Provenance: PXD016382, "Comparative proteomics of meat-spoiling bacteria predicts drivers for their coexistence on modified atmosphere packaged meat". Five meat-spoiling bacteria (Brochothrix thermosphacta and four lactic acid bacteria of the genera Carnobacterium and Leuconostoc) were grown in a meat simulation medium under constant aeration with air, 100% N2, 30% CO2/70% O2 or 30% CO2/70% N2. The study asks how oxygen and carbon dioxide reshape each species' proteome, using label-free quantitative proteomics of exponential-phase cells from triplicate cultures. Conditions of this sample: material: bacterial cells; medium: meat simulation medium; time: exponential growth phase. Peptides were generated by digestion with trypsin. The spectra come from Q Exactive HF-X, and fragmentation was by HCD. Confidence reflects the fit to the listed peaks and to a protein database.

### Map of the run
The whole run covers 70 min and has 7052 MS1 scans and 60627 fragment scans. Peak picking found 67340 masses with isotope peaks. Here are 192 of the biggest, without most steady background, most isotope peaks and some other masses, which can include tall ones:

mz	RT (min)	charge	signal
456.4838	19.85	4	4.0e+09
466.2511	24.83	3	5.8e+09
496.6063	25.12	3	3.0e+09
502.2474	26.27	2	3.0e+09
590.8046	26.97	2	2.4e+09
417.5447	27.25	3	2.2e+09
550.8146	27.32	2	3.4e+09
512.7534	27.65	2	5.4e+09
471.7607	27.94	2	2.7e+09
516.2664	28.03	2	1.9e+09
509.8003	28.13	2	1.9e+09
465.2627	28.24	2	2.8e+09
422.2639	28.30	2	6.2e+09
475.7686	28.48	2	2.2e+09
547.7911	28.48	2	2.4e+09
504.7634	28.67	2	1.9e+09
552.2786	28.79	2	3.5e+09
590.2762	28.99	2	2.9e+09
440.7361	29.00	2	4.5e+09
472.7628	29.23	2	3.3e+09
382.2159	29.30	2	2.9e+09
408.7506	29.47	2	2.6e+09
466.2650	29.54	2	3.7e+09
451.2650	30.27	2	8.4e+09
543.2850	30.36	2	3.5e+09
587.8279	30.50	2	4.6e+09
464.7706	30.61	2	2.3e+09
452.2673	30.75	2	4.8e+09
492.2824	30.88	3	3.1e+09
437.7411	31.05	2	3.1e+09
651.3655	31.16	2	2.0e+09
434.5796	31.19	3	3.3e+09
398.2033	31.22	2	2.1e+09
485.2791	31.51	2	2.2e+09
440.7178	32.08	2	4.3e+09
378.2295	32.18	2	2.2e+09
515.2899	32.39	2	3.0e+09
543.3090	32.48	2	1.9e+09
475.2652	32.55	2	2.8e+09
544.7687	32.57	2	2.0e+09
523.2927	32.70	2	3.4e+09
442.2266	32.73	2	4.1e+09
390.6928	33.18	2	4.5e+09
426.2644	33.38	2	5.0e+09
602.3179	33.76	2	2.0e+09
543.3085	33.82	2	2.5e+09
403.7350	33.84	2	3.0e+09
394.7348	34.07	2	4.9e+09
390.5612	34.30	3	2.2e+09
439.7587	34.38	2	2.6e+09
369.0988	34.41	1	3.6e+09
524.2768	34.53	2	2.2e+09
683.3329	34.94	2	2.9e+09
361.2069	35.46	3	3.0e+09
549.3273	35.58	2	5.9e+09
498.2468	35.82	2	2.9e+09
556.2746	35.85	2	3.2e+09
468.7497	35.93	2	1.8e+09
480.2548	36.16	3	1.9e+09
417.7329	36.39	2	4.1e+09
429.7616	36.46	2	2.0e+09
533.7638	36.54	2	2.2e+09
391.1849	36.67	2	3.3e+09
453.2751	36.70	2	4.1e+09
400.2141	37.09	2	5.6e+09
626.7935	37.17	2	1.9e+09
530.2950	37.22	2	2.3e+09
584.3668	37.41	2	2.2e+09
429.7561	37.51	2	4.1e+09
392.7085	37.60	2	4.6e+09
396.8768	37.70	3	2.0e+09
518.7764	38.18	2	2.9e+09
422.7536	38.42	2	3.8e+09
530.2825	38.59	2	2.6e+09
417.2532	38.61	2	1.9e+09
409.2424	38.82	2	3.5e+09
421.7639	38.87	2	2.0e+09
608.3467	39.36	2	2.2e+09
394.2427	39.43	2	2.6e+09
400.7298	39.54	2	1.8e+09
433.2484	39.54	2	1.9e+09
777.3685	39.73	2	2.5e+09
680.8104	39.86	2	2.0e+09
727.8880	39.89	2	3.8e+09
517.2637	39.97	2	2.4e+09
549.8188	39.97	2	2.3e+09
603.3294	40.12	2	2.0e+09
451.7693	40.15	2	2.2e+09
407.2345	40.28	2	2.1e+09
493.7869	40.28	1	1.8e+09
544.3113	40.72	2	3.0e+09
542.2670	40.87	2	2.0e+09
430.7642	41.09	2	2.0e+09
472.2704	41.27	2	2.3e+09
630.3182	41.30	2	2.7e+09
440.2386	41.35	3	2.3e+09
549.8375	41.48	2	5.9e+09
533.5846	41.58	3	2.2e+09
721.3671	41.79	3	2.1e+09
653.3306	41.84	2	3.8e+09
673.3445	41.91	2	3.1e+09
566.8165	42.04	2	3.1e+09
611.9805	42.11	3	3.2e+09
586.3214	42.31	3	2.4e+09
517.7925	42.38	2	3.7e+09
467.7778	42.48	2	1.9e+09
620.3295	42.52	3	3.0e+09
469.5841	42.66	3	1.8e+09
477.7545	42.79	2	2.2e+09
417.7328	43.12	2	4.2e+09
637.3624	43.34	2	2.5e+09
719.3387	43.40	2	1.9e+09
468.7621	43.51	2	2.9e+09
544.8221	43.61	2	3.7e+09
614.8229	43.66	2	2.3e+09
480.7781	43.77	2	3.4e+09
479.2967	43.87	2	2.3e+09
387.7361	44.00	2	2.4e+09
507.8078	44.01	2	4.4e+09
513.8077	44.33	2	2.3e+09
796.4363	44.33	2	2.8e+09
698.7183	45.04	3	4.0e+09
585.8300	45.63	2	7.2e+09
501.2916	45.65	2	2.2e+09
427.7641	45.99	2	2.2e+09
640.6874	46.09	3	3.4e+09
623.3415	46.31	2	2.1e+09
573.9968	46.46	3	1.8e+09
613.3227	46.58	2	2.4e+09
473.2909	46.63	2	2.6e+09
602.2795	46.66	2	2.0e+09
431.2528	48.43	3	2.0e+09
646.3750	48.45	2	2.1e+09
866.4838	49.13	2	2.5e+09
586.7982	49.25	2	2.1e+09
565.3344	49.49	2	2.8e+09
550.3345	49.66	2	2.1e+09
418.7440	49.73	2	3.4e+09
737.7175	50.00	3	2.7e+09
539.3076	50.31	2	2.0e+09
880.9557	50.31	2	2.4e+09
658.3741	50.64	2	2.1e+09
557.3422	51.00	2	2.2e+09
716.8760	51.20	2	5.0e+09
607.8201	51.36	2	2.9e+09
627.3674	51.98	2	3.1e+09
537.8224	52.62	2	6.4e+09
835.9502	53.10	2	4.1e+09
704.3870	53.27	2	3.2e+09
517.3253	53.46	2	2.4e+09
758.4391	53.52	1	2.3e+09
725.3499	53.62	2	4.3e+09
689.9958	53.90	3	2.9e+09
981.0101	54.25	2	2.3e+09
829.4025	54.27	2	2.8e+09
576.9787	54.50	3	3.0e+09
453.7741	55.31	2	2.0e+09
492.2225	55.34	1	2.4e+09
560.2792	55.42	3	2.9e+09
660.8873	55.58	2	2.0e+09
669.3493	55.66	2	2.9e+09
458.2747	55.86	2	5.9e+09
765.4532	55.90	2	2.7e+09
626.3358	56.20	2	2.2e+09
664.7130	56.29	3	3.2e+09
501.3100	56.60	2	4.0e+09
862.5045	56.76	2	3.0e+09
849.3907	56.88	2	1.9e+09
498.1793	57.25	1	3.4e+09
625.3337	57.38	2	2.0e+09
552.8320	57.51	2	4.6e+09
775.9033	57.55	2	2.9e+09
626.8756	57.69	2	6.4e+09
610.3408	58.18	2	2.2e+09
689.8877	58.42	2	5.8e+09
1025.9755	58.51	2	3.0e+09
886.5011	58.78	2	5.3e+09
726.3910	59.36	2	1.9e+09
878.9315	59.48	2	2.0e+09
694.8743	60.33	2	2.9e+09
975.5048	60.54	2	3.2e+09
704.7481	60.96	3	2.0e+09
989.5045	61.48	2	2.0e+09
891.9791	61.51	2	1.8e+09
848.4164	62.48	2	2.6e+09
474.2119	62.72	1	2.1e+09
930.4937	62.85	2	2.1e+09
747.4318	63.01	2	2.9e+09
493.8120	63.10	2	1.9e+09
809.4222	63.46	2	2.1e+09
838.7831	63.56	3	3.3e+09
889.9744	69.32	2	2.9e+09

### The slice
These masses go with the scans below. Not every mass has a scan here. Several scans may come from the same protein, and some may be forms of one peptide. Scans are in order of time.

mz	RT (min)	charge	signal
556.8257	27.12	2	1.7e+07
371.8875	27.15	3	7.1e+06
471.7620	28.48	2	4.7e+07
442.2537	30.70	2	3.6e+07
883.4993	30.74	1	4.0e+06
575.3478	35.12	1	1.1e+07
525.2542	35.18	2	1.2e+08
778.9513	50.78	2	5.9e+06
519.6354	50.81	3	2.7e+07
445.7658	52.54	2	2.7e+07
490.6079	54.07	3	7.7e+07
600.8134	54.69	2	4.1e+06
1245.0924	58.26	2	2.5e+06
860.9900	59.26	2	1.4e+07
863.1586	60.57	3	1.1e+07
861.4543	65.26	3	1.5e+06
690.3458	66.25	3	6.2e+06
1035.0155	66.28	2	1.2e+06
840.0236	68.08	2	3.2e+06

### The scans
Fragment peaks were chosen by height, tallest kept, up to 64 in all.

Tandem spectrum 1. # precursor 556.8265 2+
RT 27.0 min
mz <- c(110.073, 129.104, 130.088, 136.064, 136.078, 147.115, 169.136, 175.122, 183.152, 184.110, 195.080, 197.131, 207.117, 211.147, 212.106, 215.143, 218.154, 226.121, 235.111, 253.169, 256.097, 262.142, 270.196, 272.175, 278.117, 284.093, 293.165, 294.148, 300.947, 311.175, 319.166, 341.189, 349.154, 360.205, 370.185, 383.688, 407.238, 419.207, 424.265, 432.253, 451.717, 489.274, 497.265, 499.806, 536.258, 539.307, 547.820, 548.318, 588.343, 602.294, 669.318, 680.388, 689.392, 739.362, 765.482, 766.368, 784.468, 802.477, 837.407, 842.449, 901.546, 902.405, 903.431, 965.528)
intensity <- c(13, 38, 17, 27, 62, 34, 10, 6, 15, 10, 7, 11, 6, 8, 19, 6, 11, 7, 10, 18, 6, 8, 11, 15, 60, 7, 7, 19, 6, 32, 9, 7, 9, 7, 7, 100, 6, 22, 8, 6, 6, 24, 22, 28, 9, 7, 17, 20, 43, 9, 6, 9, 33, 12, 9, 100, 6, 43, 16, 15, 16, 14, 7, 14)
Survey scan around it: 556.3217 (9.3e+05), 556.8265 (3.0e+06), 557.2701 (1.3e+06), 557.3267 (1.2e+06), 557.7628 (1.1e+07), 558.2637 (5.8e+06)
Fragment ions: y1+ +K (147.115), y5+ (588.343), y6+ +T (689.392), y7+ +L (802.477), y8+ +V (901.546), y9++ +P (499.806), b2+ +NP (212.106), b3+ +V (311.175), b4+ +L (424.265), y1-H2O+ (129.104), y1-NH3+ (130.088), y7-H2O+ (784.468), b2-NH3+ (195.080), b3-H2O+ (293.165), b3-NH3+ (294.148), b4-NH3+ (407.238), a2+ (184.110), parent-H2O++ (547.820), parent-NH3++ (548.318)
Shortlist:
#1 NPVLTPDKTK - high, 99%
From: DoxX family protein (KII88_07885, A0AB35G0H4)

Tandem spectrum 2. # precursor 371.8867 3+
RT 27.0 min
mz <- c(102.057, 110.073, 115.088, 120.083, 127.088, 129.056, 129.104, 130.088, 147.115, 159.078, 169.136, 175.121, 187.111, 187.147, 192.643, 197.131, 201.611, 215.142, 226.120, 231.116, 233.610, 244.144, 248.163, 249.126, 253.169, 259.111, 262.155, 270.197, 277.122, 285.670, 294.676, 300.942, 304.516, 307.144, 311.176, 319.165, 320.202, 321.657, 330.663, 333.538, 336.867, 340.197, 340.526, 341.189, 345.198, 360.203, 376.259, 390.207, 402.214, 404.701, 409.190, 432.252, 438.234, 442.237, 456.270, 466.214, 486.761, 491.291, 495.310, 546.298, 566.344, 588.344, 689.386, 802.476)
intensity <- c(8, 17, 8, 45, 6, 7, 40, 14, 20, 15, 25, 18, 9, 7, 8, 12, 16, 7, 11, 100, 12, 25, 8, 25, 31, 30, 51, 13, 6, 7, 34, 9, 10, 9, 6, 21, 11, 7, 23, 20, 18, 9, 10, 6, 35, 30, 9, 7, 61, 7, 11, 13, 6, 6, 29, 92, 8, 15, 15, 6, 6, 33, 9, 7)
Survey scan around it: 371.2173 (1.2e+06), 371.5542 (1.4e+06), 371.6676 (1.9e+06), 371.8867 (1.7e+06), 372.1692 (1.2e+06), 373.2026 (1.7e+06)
Fragment ions: y1+ +K (147.115), y2+ +T (248.163), y3+ +K (376.259), y4+ +D (491.291), y5+ +P (588.344), y5++ (294.676), y6+ +T (689.386), y6++ (345.198), y7+ +L (802.476), y9+++ +PV (333.538), b3+ +NPV (311.176), y1-H2O+ (129.104), y1-NH3+ (130.088), y5-H2O++ (285.670)
Shortlist:
#1 NPVLTPDKTK isolated at M+1 - high, 99%
From: DoxX family protein (KII88_07885, A0AB35G0H4)

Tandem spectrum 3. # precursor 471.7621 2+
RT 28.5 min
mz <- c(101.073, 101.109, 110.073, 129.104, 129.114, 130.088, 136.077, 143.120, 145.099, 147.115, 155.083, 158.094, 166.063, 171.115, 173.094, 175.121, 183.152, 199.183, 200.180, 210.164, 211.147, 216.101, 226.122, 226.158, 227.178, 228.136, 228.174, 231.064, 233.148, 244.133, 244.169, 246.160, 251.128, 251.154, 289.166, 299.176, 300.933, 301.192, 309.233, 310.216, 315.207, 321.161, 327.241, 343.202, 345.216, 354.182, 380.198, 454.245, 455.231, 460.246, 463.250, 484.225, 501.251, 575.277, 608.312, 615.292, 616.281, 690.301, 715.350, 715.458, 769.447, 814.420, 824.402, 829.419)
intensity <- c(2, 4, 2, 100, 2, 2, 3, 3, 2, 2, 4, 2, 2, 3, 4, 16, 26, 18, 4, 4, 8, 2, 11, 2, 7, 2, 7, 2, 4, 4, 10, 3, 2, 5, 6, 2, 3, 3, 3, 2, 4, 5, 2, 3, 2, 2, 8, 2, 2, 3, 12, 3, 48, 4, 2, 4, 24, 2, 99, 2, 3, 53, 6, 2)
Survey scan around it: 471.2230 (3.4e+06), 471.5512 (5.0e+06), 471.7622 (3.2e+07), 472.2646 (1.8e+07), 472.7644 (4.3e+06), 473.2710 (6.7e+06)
Fragment ions: y1+ +R (175.121), y3+ +YY (501.251), y4+ +D (616.281), y5+ +V (715.350), y6+ +V (814.420), b2+ +KV (228.174), b3+ +V (327.241), y1-NH3+ (158.094), y2-NH3+ (321.161), y3-NH3+ (484.225), b2-H2O+ (210.164), b2-NH3+ (211.147), b3-H2O+ (309.233), b3-NH3+ (310.216), a1+ (101.109), a2+ (200.180), parent-NH3++ (463.250), imm. R (129.114), imm. Y (136.077)
Shortlist:
#1 KVVDYYR - high, 99%
From: NADH-dependent flavin oxidoreductase (KII88_00610, A0AB35FWR2)

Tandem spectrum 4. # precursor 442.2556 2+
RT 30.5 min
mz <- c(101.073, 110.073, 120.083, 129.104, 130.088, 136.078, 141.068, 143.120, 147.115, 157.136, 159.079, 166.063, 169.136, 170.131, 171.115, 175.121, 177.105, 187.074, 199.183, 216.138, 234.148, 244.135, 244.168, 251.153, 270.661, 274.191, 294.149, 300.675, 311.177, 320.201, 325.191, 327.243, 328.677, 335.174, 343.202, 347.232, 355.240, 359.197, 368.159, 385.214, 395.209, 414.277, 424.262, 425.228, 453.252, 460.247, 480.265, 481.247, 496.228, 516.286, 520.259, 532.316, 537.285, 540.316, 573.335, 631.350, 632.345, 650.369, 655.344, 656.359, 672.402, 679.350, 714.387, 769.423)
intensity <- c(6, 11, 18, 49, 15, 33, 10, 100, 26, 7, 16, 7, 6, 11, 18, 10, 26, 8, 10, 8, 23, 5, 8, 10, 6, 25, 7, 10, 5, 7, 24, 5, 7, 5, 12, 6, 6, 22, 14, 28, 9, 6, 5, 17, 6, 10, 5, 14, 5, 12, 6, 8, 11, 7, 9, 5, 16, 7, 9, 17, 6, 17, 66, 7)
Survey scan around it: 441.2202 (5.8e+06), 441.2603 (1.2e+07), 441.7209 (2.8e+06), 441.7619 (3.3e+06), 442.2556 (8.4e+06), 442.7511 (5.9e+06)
Compared with scan 1, the neutral mass is about 229.14 Da lighter. Shared peaks include scan 1's b3+, b4+ and y1+. Moved by the same mass: scan 1's y5+ to 359.197 (y3+ here), y6+ to 460.247 (y4+ here), y7+ to 573.335 (y5+ here), y8+ to 672.402 (y6+ here).
Fragment ions: y1+ +K (147.115), y3+ +PD (359.197), y4+ +T (460.247), y5+ +L (573.335), y6+ +V (672.402), b3+ +NPV (311.177), b4+ +L (424.262), y1-H2O+ (129.104), y1-NH3+ (130.088), y2-H2O+ (244.135), b3-NH3+ (294.149)
Shortlist:
#1 NPVLTPDK - fairly high, 90%
From: DoxX family protein (KII88_07885, A0AB35G0H4)

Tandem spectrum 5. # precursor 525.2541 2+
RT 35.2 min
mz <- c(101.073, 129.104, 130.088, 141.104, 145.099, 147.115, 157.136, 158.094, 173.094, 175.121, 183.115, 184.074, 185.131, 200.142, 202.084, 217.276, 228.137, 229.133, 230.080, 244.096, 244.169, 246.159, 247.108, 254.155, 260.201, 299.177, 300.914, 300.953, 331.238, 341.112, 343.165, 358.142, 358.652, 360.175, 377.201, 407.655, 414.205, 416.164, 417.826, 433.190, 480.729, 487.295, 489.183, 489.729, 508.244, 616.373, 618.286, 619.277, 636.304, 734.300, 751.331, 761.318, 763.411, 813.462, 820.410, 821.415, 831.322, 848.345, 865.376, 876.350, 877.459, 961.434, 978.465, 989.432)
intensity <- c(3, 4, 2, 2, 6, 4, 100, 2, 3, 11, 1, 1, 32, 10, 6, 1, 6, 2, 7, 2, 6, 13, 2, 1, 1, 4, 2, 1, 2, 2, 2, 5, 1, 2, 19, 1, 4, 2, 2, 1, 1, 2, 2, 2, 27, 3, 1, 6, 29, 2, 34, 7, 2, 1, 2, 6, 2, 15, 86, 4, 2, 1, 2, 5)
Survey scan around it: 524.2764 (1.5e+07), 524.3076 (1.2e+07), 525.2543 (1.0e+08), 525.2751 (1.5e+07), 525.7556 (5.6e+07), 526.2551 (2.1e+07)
Fragment ions: y1+ +R (175.121), y2+ +A (246.159), y3+ +M (377.201), y4+ +M (508.244), y5+ +Q (636.304), y6+ +D (751.331), y7+ +N (865.376), y7++ (433.190), y8+ +L (978.465), y8++ (489.729), b2+ +AL (185.131), b3+ +N (299.177), b4+ +D (414.205), y1-NH3+ (158.094), y2-NH3+ (229.133), y3-NH3+ (360.175), y5-NH3+ (619.277), y6-NH3+ (734.300), y7-NH3+ (848.345), y8-NH3+ (961.434), y8-H2O++ (480.729), a2+ (157.136), int. LN-CO (200.142), int. ND-CO (202.084), int. LN (228.137), int. ND (230.080), int. DQ (244.096), int. LND (343.165), int. NDQ (358.142), int. NDQM (489.183), imm. Q (101.073)
Shortlist:
#1 ALNDQMMAR - high, 99%
From: Lysine--tRNA ligase (lysS, A0AB35G1K0)
Another precursor seems to contribute: TANM(ox)GIDALK (2+), giving y1+ (147.115), b2+ (173.094), y2+ (260.201), y3+ (331.238), y6+ (616.373), y7+ (763.411), y8+ (877.459)

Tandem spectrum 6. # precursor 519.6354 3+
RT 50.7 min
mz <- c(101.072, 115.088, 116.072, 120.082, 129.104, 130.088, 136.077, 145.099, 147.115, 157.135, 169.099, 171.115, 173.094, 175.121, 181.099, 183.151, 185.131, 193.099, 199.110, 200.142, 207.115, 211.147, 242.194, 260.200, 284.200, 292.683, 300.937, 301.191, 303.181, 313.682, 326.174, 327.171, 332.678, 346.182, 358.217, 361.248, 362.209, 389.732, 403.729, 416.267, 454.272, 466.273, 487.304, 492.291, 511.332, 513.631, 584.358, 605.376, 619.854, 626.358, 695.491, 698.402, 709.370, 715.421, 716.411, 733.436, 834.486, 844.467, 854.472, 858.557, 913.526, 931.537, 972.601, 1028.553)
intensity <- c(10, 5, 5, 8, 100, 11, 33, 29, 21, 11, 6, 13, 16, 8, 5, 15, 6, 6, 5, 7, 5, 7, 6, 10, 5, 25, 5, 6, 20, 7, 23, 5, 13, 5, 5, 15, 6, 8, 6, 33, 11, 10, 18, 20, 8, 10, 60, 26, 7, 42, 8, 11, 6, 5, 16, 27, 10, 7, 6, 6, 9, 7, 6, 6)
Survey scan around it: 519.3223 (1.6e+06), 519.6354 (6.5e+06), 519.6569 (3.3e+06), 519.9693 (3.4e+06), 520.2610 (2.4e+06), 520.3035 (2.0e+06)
Fragment ions: y1+ +K (147.115), y2+ +L (260.200), y3+ +T (361.248), y4+ +M (492.291), y5+ +L (605.376), y6+ +Q (733.436), y7+ +T (834.486), y8+ +P (931.537), y8++ (466.273), b2+ +TA (173.094), b3+ +K (301.191), b5+ +PI (511.332), b6+ +D (626.358), b6++ (313.682), b7++ +P (362.209), y1-H2O+ (129.104), y1-NH3+ (130.088), y6-H2O+ (715.421), y6-NH3+ (716.411), y6-H2O++ (358.217), y8-H2O+ (913.526), y9-H2O+ (1028.553), y11-H2O++ (619.854), b8-H2O++ (403.729), a2+ (145.099), parent-H2O+++ (513.631), int. PID (326.174), int. PTQ (327.171), int. LMT (346.182), int. KPID (454.272), imm. Q (101.072)
Shortlist:
#1 TAKPIDPTQLMTLK - high, 99%
From: NADH-dependent flavin oxidoreductase (KII88_00610, A0AB35FWR2)

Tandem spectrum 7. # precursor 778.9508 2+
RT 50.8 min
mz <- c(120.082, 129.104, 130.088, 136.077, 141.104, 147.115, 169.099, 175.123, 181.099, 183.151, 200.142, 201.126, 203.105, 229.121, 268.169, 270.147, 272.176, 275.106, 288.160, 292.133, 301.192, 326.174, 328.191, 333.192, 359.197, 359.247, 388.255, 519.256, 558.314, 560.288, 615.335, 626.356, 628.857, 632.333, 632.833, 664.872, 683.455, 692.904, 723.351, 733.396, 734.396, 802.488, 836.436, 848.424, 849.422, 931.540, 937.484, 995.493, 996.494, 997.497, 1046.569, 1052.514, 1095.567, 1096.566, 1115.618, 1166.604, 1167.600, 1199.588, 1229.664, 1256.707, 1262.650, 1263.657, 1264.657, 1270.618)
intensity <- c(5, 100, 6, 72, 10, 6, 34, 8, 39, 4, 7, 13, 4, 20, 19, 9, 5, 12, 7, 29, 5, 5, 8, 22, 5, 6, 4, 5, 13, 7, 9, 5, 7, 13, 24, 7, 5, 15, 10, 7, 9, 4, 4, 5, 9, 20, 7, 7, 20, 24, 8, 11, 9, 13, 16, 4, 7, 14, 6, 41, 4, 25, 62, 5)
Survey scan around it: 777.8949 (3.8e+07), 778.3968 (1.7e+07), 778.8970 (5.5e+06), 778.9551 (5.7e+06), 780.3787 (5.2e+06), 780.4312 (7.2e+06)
The same neutral mass as scan 6, at another charge and at about the same time. Recurring here: that scan's b3+, b6+, y1+ and y8+.
Fragment ions: y1+ +K (147.115), y8+ (931.540), y9+ +D (1046.569), y11+ +PI (1256.707), y11++ (628.857), y12++ +K (692.904), b3+ +TAK (301.192), b6+ +PID (626.356), y1-H2O+ (129.104), y1-NH3+ (130.088)
Shortlist:
#1 TAKPIDPTQLMTLK - fairly high, 90%
From: NADH-dependent flavin oxidoreductase (KII88_00610, A0AB35FWR2)

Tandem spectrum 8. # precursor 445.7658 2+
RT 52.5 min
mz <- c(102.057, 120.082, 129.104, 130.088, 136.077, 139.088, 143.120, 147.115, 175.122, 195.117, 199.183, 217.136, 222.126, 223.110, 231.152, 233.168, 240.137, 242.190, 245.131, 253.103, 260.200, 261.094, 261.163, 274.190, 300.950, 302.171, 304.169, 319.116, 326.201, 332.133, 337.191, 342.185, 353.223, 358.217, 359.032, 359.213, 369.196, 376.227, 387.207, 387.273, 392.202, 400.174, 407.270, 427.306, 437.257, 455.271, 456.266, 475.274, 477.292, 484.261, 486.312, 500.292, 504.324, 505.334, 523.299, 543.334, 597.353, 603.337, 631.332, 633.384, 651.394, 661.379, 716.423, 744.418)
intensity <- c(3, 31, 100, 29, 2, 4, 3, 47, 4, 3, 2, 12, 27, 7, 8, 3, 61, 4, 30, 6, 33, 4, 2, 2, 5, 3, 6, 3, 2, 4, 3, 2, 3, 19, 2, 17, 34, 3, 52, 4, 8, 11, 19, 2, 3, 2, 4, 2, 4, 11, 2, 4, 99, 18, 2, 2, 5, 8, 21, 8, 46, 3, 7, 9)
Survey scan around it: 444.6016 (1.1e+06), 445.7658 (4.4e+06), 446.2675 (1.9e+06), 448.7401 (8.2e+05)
Fragment ions: y1+ +K (147.115), y2+ +L (260.200), y3+ +F (407.270), y4+ +P (504.324), y5+ +F (651.394), y5++ (326.201), b2+ +(pyro)-QK (240.137), b3+ +F (387.207), b4+ +P (484.261), b5+ +F (631.332), b6+ +L (744.418), y1-H2O+ (129.104), y1-NH3+ (130.088), y2-H2O+ (242.190), y4-H2O+ (486.312), b2-H2O+ (222.126), b2-NH3+ (223.110), b3-H2O+ (369.196), a3+ (359.213), a4+ (456.266), a5+ (603.337), a6+ (716.423), parent-NH3++ (437.257), int. FP-CO (217.136), int. FL-CO (233.168), int. FP (245.131), int. FL (261.163), int. PFL (358.217), int. FPF (392.202), imm. F (120.082)
Shortlist:
#1 (pyro)-QKFPFLK - high, 99%
From: DoxX family protein (KII88_07885, A0AB35G0H4)

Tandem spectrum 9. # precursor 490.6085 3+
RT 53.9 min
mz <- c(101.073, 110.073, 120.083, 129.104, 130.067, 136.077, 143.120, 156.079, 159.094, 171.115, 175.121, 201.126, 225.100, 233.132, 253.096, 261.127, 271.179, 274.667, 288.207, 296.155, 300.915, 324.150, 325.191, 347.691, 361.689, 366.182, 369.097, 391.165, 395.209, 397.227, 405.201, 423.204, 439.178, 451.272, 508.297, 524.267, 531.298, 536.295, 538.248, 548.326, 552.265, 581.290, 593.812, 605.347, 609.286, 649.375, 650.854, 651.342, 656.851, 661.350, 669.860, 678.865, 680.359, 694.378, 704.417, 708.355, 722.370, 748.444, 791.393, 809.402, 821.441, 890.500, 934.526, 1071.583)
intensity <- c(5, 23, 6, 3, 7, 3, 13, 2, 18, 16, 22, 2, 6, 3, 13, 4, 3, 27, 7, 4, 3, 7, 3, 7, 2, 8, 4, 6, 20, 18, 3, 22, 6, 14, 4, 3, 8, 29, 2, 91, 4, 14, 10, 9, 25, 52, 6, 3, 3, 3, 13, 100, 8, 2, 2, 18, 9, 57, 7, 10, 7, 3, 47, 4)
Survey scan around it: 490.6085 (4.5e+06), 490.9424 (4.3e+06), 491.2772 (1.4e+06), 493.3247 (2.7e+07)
Fragment ions: y1+ +R (175.121), y2+ +L (288.207), y3+ +Y (451.272), y4+ +P (548.326), y4++ (274.667), y5+ +T (649.375), y5++ (325.191), y6+ +V (748.444), y7+ +W (934.526), y8+ +H (1071.583), y8++ (536.295), y9++ +D (593.812), y11++ +GL (678.865), b2+ +IG (171.115), b6+ (722.370), b6++ (361.689), b7+ +V (821.441), y2-NH3+ (271.179), y4-NH3+ (531.298), y11-H2O++ (669.860), a2+ (143.120), a6+ (694.378), int. VT (201.126), int. DH-CO (225.100), int. PY-CO (233.132), int. DH (253.096), int. PY (261.127), int. HW-CO (296.155), int. HW (324.150), int. LDH (366.182), int. GLDH (423.204), int. DHW (439.178), int. HWVT (524.267), int. DHWV (538.248), int. LDHW (552.265), imm. H (110.073), imm. Y (136.077), imm. W (159.094)
Shortlist:
#1 IGLDHWVTPYLR - high, 99%
From: DoxX family protein (KII88_07885, A0AB35G0H4)

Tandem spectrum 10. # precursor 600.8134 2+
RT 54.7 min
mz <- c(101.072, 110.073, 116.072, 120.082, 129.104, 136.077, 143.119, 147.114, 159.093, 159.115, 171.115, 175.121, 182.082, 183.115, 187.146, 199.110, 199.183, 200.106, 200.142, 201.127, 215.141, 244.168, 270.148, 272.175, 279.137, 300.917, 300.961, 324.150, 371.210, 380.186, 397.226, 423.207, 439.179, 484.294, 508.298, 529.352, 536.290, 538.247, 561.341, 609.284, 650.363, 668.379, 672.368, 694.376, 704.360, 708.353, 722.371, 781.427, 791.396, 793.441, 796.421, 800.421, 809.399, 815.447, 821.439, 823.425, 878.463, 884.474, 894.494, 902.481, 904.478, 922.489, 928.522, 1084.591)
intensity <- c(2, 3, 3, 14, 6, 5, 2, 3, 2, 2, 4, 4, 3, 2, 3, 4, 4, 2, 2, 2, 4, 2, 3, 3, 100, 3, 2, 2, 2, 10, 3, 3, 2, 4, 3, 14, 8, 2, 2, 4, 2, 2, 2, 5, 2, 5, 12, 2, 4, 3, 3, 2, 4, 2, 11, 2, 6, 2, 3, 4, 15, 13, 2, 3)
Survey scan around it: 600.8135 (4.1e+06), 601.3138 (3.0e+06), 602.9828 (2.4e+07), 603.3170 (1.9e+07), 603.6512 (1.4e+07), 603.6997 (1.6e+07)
Against scan 9, this peptide measures about 269.19 Da lighter. Recurring here: that scan's b2+, b6+ and b7+. Shifted by that mass: scan 9's y3+ to 182.082 (y1+ here), y4+ to 279.137 (y2+ here), y5+ to 380.186 (y3+ here).
Fragment ions: y1+ +Y (182.082), y2+ +P (279.137), y3+ +T (380.186), b2+ +IG (171.115), b5+ +LDH (536.290), b6+ +W (722.371), b7+ +V (821.439), b8+ +T (922.489), b6-H2O+ (704.360), b8-H2O+ (904.478), a2+ (143.119), a5+ (508.298), a6+ (694.376), a7+ (793.441), a8+ (894.494), int. VT-H2O (183.115), int. TP (199.110), int. VT (201.127), int. HW (324.150), int. GLDH (423.207), int. DHW (439.179), int. DHWV (538.247), imm. H (110.073), imm. Y (136.077), imm. W (159.093)
Shortlist:
#1 IGLDHWVTPY - high, 99%
From: DoxX family protein (KII88_07885, A0AB35G0H4)

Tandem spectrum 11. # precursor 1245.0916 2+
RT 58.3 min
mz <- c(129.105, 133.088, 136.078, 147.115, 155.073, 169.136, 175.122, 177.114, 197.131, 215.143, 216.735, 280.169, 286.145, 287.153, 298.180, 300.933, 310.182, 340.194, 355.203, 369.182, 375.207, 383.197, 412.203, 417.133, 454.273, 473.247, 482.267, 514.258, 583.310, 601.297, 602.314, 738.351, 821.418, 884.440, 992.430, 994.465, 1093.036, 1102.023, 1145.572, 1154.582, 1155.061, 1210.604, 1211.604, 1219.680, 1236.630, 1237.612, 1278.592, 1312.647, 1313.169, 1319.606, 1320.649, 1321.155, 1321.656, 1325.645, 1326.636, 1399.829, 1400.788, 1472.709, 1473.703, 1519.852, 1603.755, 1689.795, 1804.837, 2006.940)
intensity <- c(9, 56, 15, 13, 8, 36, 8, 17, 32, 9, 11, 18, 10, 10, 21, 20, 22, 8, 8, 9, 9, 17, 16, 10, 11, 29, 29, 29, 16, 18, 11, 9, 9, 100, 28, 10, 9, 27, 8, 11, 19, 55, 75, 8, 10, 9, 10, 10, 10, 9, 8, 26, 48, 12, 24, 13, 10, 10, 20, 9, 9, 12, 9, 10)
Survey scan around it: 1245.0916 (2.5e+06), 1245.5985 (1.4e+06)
Fragment ions: y1+ +K (147.115), y2+ +Y (310.182), y3+ +Y (473.247), y4+ +Q (601.297), y6+ +PW (884.440), y9+ +PTQ (1210.604), y10+ +D (1325.645), y11+ +F (1472.709), b3+ +N(deam)GL (286.145), b4+ +P (383.197), b5+ +V (482.267), b6+ +T (583.310), b15+ (1603.755), y1-H2O+ (129.105), y16-H2O++ (994.465), a4+ (355.203), a5+ (454.273), int. PVT-H2O (280.169), int. PVT (298.180), int. QPW (412.203), int. PVTTD (514.258), imm. Y (136.078), y9+ iso1 (1211.604), y11+ iso1 (1473.703)
Shortlist:
#1 N(deam)GLPVTTDSEFDPTQPWQYYK isolated at M+2 - fairly high, 90%
From: NADH-dependent flavin oxidoreductase (KII88_00610, A0AB35FWR2)

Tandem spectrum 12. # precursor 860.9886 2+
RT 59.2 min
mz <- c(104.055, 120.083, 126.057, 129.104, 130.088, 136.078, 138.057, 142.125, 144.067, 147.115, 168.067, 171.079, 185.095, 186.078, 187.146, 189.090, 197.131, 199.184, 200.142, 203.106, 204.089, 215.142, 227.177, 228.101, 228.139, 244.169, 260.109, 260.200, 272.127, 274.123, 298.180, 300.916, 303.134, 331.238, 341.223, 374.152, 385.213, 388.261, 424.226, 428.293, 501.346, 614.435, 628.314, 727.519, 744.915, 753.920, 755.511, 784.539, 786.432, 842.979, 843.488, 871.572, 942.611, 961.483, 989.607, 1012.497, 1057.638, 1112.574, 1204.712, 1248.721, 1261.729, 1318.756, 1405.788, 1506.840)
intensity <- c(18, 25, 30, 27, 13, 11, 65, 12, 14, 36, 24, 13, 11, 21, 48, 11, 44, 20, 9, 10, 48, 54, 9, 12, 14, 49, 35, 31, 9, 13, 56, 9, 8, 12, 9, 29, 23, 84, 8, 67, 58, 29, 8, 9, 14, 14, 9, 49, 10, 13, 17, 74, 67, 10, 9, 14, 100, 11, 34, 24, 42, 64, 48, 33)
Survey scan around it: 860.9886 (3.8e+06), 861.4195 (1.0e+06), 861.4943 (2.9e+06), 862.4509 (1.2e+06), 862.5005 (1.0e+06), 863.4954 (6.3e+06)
Fragment ions: y1+ +K (147.115), y2+ +I (260.200), y3+ +A (331.238), y4+ +G (388.261), y5+ +I (501.346), y6+ +I (614.435), y7+ +L (727.519), y8+ +G (784.539), y9+ +S (871.572), y10+ +A (942.611), y11+ +D (1057.638), y12+ +F (1204.712), y13+ +G (1261.729), y14+ +G (1318.756), y15+ +S (1405.788), y16+ +T (1506.840), y16++ (753.920), b2+ +IT (215.142), y1-H2O+ (129.104), y1-NH3+ (130.088), y16-H2O++ (744.915), b2-H2O+ (197.131), b3-H2O+ (298.180), b4-H2O+ (385.213), a2+ (187.146), int. TS-H2O (171.079), int. TT-H2O (185.095), int. TS (189.090), int. LI-CO (199.184), int. TT (203.106), int. LI (227.177), int. TSGG (303.134), imm. F (120.083)
Shortlist:
#1 ITTSGGFDASGLIIGAIK - high, 99%
From: DoxX family protein (KII88_07885, A0AB35G0H4)

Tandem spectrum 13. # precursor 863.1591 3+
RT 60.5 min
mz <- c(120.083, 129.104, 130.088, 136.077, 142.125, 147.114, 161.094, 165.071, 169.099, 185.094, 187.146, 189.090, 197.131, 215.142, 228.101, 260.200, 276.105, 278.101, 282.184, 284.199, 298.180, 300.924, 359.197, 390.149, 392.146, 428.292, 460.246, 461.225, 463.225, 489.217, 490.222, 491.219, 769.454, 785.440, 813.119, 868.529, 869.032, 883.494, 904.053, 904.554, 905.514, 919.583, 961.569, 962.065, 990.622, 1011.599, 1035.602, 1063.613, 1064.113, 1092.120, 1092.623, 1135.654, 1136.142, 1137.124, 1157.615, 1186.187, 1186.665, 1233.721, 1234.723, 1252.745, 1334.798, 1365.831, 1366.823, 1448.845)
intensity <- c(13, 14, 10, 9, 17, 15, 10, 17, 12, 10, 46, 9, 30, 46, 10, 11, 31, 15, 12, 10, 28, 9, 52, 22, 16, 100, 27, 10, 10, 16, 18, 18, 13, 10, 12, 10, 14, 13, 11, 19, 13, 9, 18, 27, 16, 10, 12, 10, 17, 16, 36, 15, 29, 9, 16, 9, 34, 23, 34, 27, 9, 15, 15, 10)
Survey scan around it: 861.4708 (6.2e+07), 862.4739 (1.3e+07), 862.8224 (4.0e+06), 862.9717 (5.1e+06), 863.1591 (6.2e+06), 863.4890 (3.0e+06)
Fragment ions: y1+ +K (147.114), y3+ +PD (359.197), y7+ (769.454), y8+ +N (883.494), y9+ +K (1011.599), y12+ +GAI (1252.745), y13+ +I (1365.831), y17++ (868.529), y18++ +A (904.053), y19++ +D (961.569), y22++ +GGF (1092.120), b2+ +IT (215.142), b5+ +TSG (460.246), b22++ (1063.613), y1-H2O+ (129.104), y1-NH3+ (130.088), y12-H2O+ (1234.723), b2-H2O+ (197.131), b3-H2O+ (298.180), a2+ (187.146), int. GLI (284.199), imm. F (120.083), y17++ iso1 (869.032), y18++ iso1 (904.554), y19++ iso1 (962.065), b22++ iso1 (1064.113), y22++ iso1 (1092.623), y13+ iso1 (1366.823)
Shortlist:
#1 ITTSGGFDASGLIIGAIKNPVLTPDK isolated at M+2 - high, 99%
From: DoxX family protein (KII88_07885, A0AB35G0H4)

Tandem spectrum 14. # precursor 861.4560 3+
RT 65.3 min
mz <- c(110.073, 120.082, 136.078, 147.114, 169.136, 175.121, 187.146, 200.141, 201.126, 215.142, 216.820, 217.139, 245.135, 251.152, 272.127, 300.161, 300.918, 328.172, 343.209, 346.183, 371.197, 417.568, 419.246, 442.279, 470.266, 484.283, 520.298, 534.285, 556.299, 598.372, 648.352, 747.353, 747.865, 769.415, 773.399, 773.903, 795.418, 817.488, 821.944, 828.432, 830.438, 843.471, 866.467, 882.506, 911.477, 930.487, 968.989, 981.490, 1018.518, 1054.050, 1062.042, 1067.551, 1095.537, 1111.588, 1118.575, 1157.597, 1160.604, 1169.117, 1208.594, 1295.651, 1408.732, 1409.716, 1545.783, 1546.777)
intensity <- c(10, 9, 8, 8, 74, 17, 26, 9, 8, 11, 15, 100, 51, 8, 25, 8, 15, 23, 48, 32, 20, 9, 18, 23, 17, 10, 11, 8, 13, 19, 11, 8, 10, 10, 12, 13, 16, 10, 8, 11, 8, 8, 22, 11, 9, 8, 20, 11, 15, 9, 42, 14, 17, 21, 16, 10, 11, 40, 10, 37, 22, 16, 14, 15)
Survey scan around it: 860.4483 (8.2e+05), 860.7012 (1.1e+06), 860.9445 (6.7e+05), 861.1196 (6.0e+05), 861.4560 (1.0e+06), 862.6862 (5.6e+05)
Fragment ions: y1+ +R (175.121), y3+ +PF (419.246), y4+ +T (520.298), y5+ +Q (648.352), y6+ +F (795.418), y7+ +A (866.467), y8+ +D (981.490), y9+ +N (1095.537), y10+ +L (1208.594), y11+ +S (1295.651), y12+ +L (1408.732), y13+ +H (1545.783), y13++ (773.399), y15++ +YL (911.477), y16++ +D (968.989), y17++ +V (1018.518), y18++ +S (1062.042), y19++ +L (1118.575), y20++ +T (1169.117), b2+ +LM (245.135), b3+ +T (346.183), y20-NH3++ (1160.604), b3-H2O+ (328.172), a2+ (217.139), int. TL-CO (187.146), int. LS (201.126), int. TL (215.142), int. LH (251.152), imm. H (110.073), imm. F (120.082), imm. Y (136.078), y13++ iso1 (773.903), y13+ iso1 (1546.777)
Shortlist:
#1 LMTLSVDYLHLSLNDAFQTPFR isolated at M+1 - high, 99%
From: NADH-dependent flavin oxidoreductase (KII88_00610, A0AB35FWR2)

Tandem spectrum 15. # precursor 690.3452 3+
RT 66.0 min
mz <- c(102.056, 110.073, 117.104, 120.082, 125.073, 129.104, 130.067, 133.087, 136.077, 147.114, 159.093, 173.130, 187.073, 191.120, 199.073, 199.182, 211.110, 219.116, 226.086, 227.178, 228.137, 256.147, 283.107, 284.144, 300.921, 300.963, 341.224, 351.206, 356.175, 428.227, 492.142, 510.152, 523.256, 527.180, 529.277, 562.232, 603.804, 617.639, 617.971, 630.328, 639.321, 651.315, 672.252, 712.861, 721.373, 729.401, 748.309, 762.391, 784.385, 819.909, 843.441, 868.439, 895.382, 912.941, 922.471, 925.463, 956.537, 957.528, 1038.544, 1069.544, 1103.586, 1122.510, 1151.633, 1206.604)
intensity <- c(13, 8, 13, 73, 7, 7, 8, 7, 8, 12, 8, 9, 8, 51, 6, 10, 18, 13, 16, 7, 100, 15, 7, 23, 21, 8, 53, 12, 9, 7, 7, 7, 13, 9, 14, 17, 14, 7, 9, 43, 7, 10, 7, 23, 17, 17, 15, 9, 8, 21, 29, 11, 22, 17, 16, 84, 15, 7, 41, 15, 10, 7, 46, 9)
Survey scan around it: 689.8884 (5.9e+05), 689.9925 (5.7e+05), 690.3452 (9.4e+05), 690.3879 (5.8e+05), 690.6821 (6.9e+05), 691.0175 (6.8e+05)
Fragment ions: y1+ +K (147.114), y4+ +SHG (428.227), y5+ +T (529.277), y6+ +T (630.328), y7+ +V (729.401), y8+ +N (843.441), y9+ +L (956.537), y10+ +F (1103.586), y13++ +YDW (784.385), y15+++ +PW (617.639), b2+ +AF (219.116), y1-H2O+ (129.104), y14-H2O++ (868.439), a2+ (191.120), int. PWYD (562.232), int. PWYDWF (895.382), imm. H (110.073), imm. F (120.082), imm. Y (136.077), imm. W (159.093), y15+++ iso1 (617.971)
Shortlist:
#1 AFPWYDWFLNVTTSHGK - high, 99%
From: DoxX family protein (KII88_07885, A0AB35G0H4)
Another precursor seems to contribute: ENGEDVFAHFSAIQGDGFK (3+), giving y3+ (351.206), y5+ (523.256), y6+ (651.315), y9+ (922.471), y10+ (1069.544), y11+ (1206.604)

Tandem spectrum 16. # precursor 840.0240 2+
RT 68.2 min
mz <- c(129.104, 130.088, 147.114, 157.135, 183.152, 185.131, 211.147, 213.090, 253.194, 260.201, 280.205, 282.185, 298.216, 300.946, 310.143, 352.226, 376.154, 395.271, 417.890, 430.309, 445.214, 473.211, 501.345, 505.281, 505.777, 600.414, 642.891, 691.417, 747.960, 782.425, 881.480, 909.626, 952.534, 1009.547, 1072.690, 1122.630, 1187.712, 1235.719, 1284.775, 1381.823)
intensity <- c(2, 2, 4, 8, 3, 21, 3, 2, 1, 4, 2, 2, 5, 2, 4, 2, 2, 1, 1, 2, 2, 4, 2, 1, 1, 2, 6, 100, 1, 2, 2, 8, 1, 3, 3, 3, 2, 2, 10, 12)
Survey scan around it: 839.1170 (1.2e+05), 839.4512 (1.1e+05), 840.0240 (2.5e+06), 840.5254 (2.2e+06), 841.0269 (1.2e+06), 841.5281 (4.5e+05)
Fragment ions: y1+ +K (147.114), y2+ +L (260.201), y4+ +GL (430.309), y5+ +A (501.345), y6+ +V (600.414), y9+ +PLV (909.626), y10+ +Y (1072.690), y11+ +D (1187.712), y12+ +P (1284.775), y12++ (642.891), y13+ +P (1381.823), y13++ (691.417), y14++ +L (747.960), b2+ +AI (185.131), b3+ +L (298.216), b4+ +P (395.271), y1-H2O+ (129.104), y1-NH3+ (130.088), b3-H2O+ (280.205), a2+ (157.135), int. LP-CO (183.152), int. LP (211.147), int. PD (213.090), int. PPD (310.143), int. PDY (376.154), int. PPDY (473.211)
Shortlist:
#1 AILPPDYPLVVAGLLK - high, 99%
From: NADH-dependent flavin oxidoreductase (KII88_00610, A0AB35FWR2)

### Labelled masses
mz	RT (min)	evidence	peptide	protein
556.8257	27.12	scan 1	NPVLTPDKTK	DoxX family protein (A0AB35G0H4)
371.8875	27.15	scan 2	NPVLTPDKTK isolated at M+1	DoxX family protein (A0AB35G0H4)
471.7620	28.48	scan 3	KVVDYYR	NADH-dependent flavin oxidoreductase (A0AB35FWR2)
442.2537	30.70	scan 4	NPVLTPDK	DoxX family protein (A0AB35G0H4)
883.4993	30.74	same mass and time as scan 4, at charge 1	NPVLTPDK	DoxX family protein (A0AB35G0H4)
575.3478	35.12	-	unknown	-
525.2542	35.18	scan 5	ALNDQMMAR	lysS
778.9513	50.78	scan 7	TAKPIDPTQLMTLK	NADH-dependent flavin oxidoreductase (A0AB35FWR2)
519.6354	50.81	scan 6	TAKPIDPTQLMTLK	NADH-dependent flavin oxidoreductase (A0AB35FWR2)
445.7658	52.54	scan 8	(pyro)-QKFPFLK	DoxX family protein (A0AB35G0H4)
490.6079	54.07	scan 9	IGLDHWVTPYLR	DoxX family protein (A0AB35G0H4)
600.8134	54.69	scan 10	IGLDHWVTPY	DoxX family protein (A0AB35G0H4)
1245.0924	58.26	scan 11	N(deam)GLPVTTDSEFDPTQPWQYYK isolated at M+2	NADH-dependent flavin oxidoreductase (A0AB35FWR2)
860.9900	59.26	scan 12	ITTSGGFDASGLIIGAIK	DoxX family protein (A0AB35G0H4)
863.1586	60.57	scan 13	ITTSGGFDASGLIIGAIKNPVLTPDK isolated at M+2	DoxX family protein (A0AB35G0H4)
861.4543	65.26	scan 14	LMTLSVDYLHLSLNDAFQTPFR isolated at M+1	NADH-dependent flavin oxidoreductase (A0AB35FWR2)
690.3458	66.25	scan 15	AFPWYDWFLNVTTSHGK	DoxX family protein (A0AB35G0H4)
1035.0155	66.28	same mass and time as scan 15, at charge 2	AFPWYDWFLNVTTSHGK	DoxX family protein (A0AB35G0H4)
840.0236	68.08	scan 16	AILPPDYPLVVAGLLK	NADH-dependent flavin oxidoreductase (A0AB35FWR2)

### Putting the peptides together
- Scans 1, 2, 4, 8, 9, 10, 12, 13 and 15: 8 peptides of DoxX family protein (KII88_07885, A0AB35G0H4). These scans cover residues 34-78 and 147-165 of its 170 residues.
- Scans 3, 6, 7, 11, 14 and 16: 5 peptides of NADH-dependent flavin oxidoreductase (KII88_00610, A0AB35FWR2). These scans cover residues 251-272, 279-301, 371-391 and 397-410 of its 412 residues.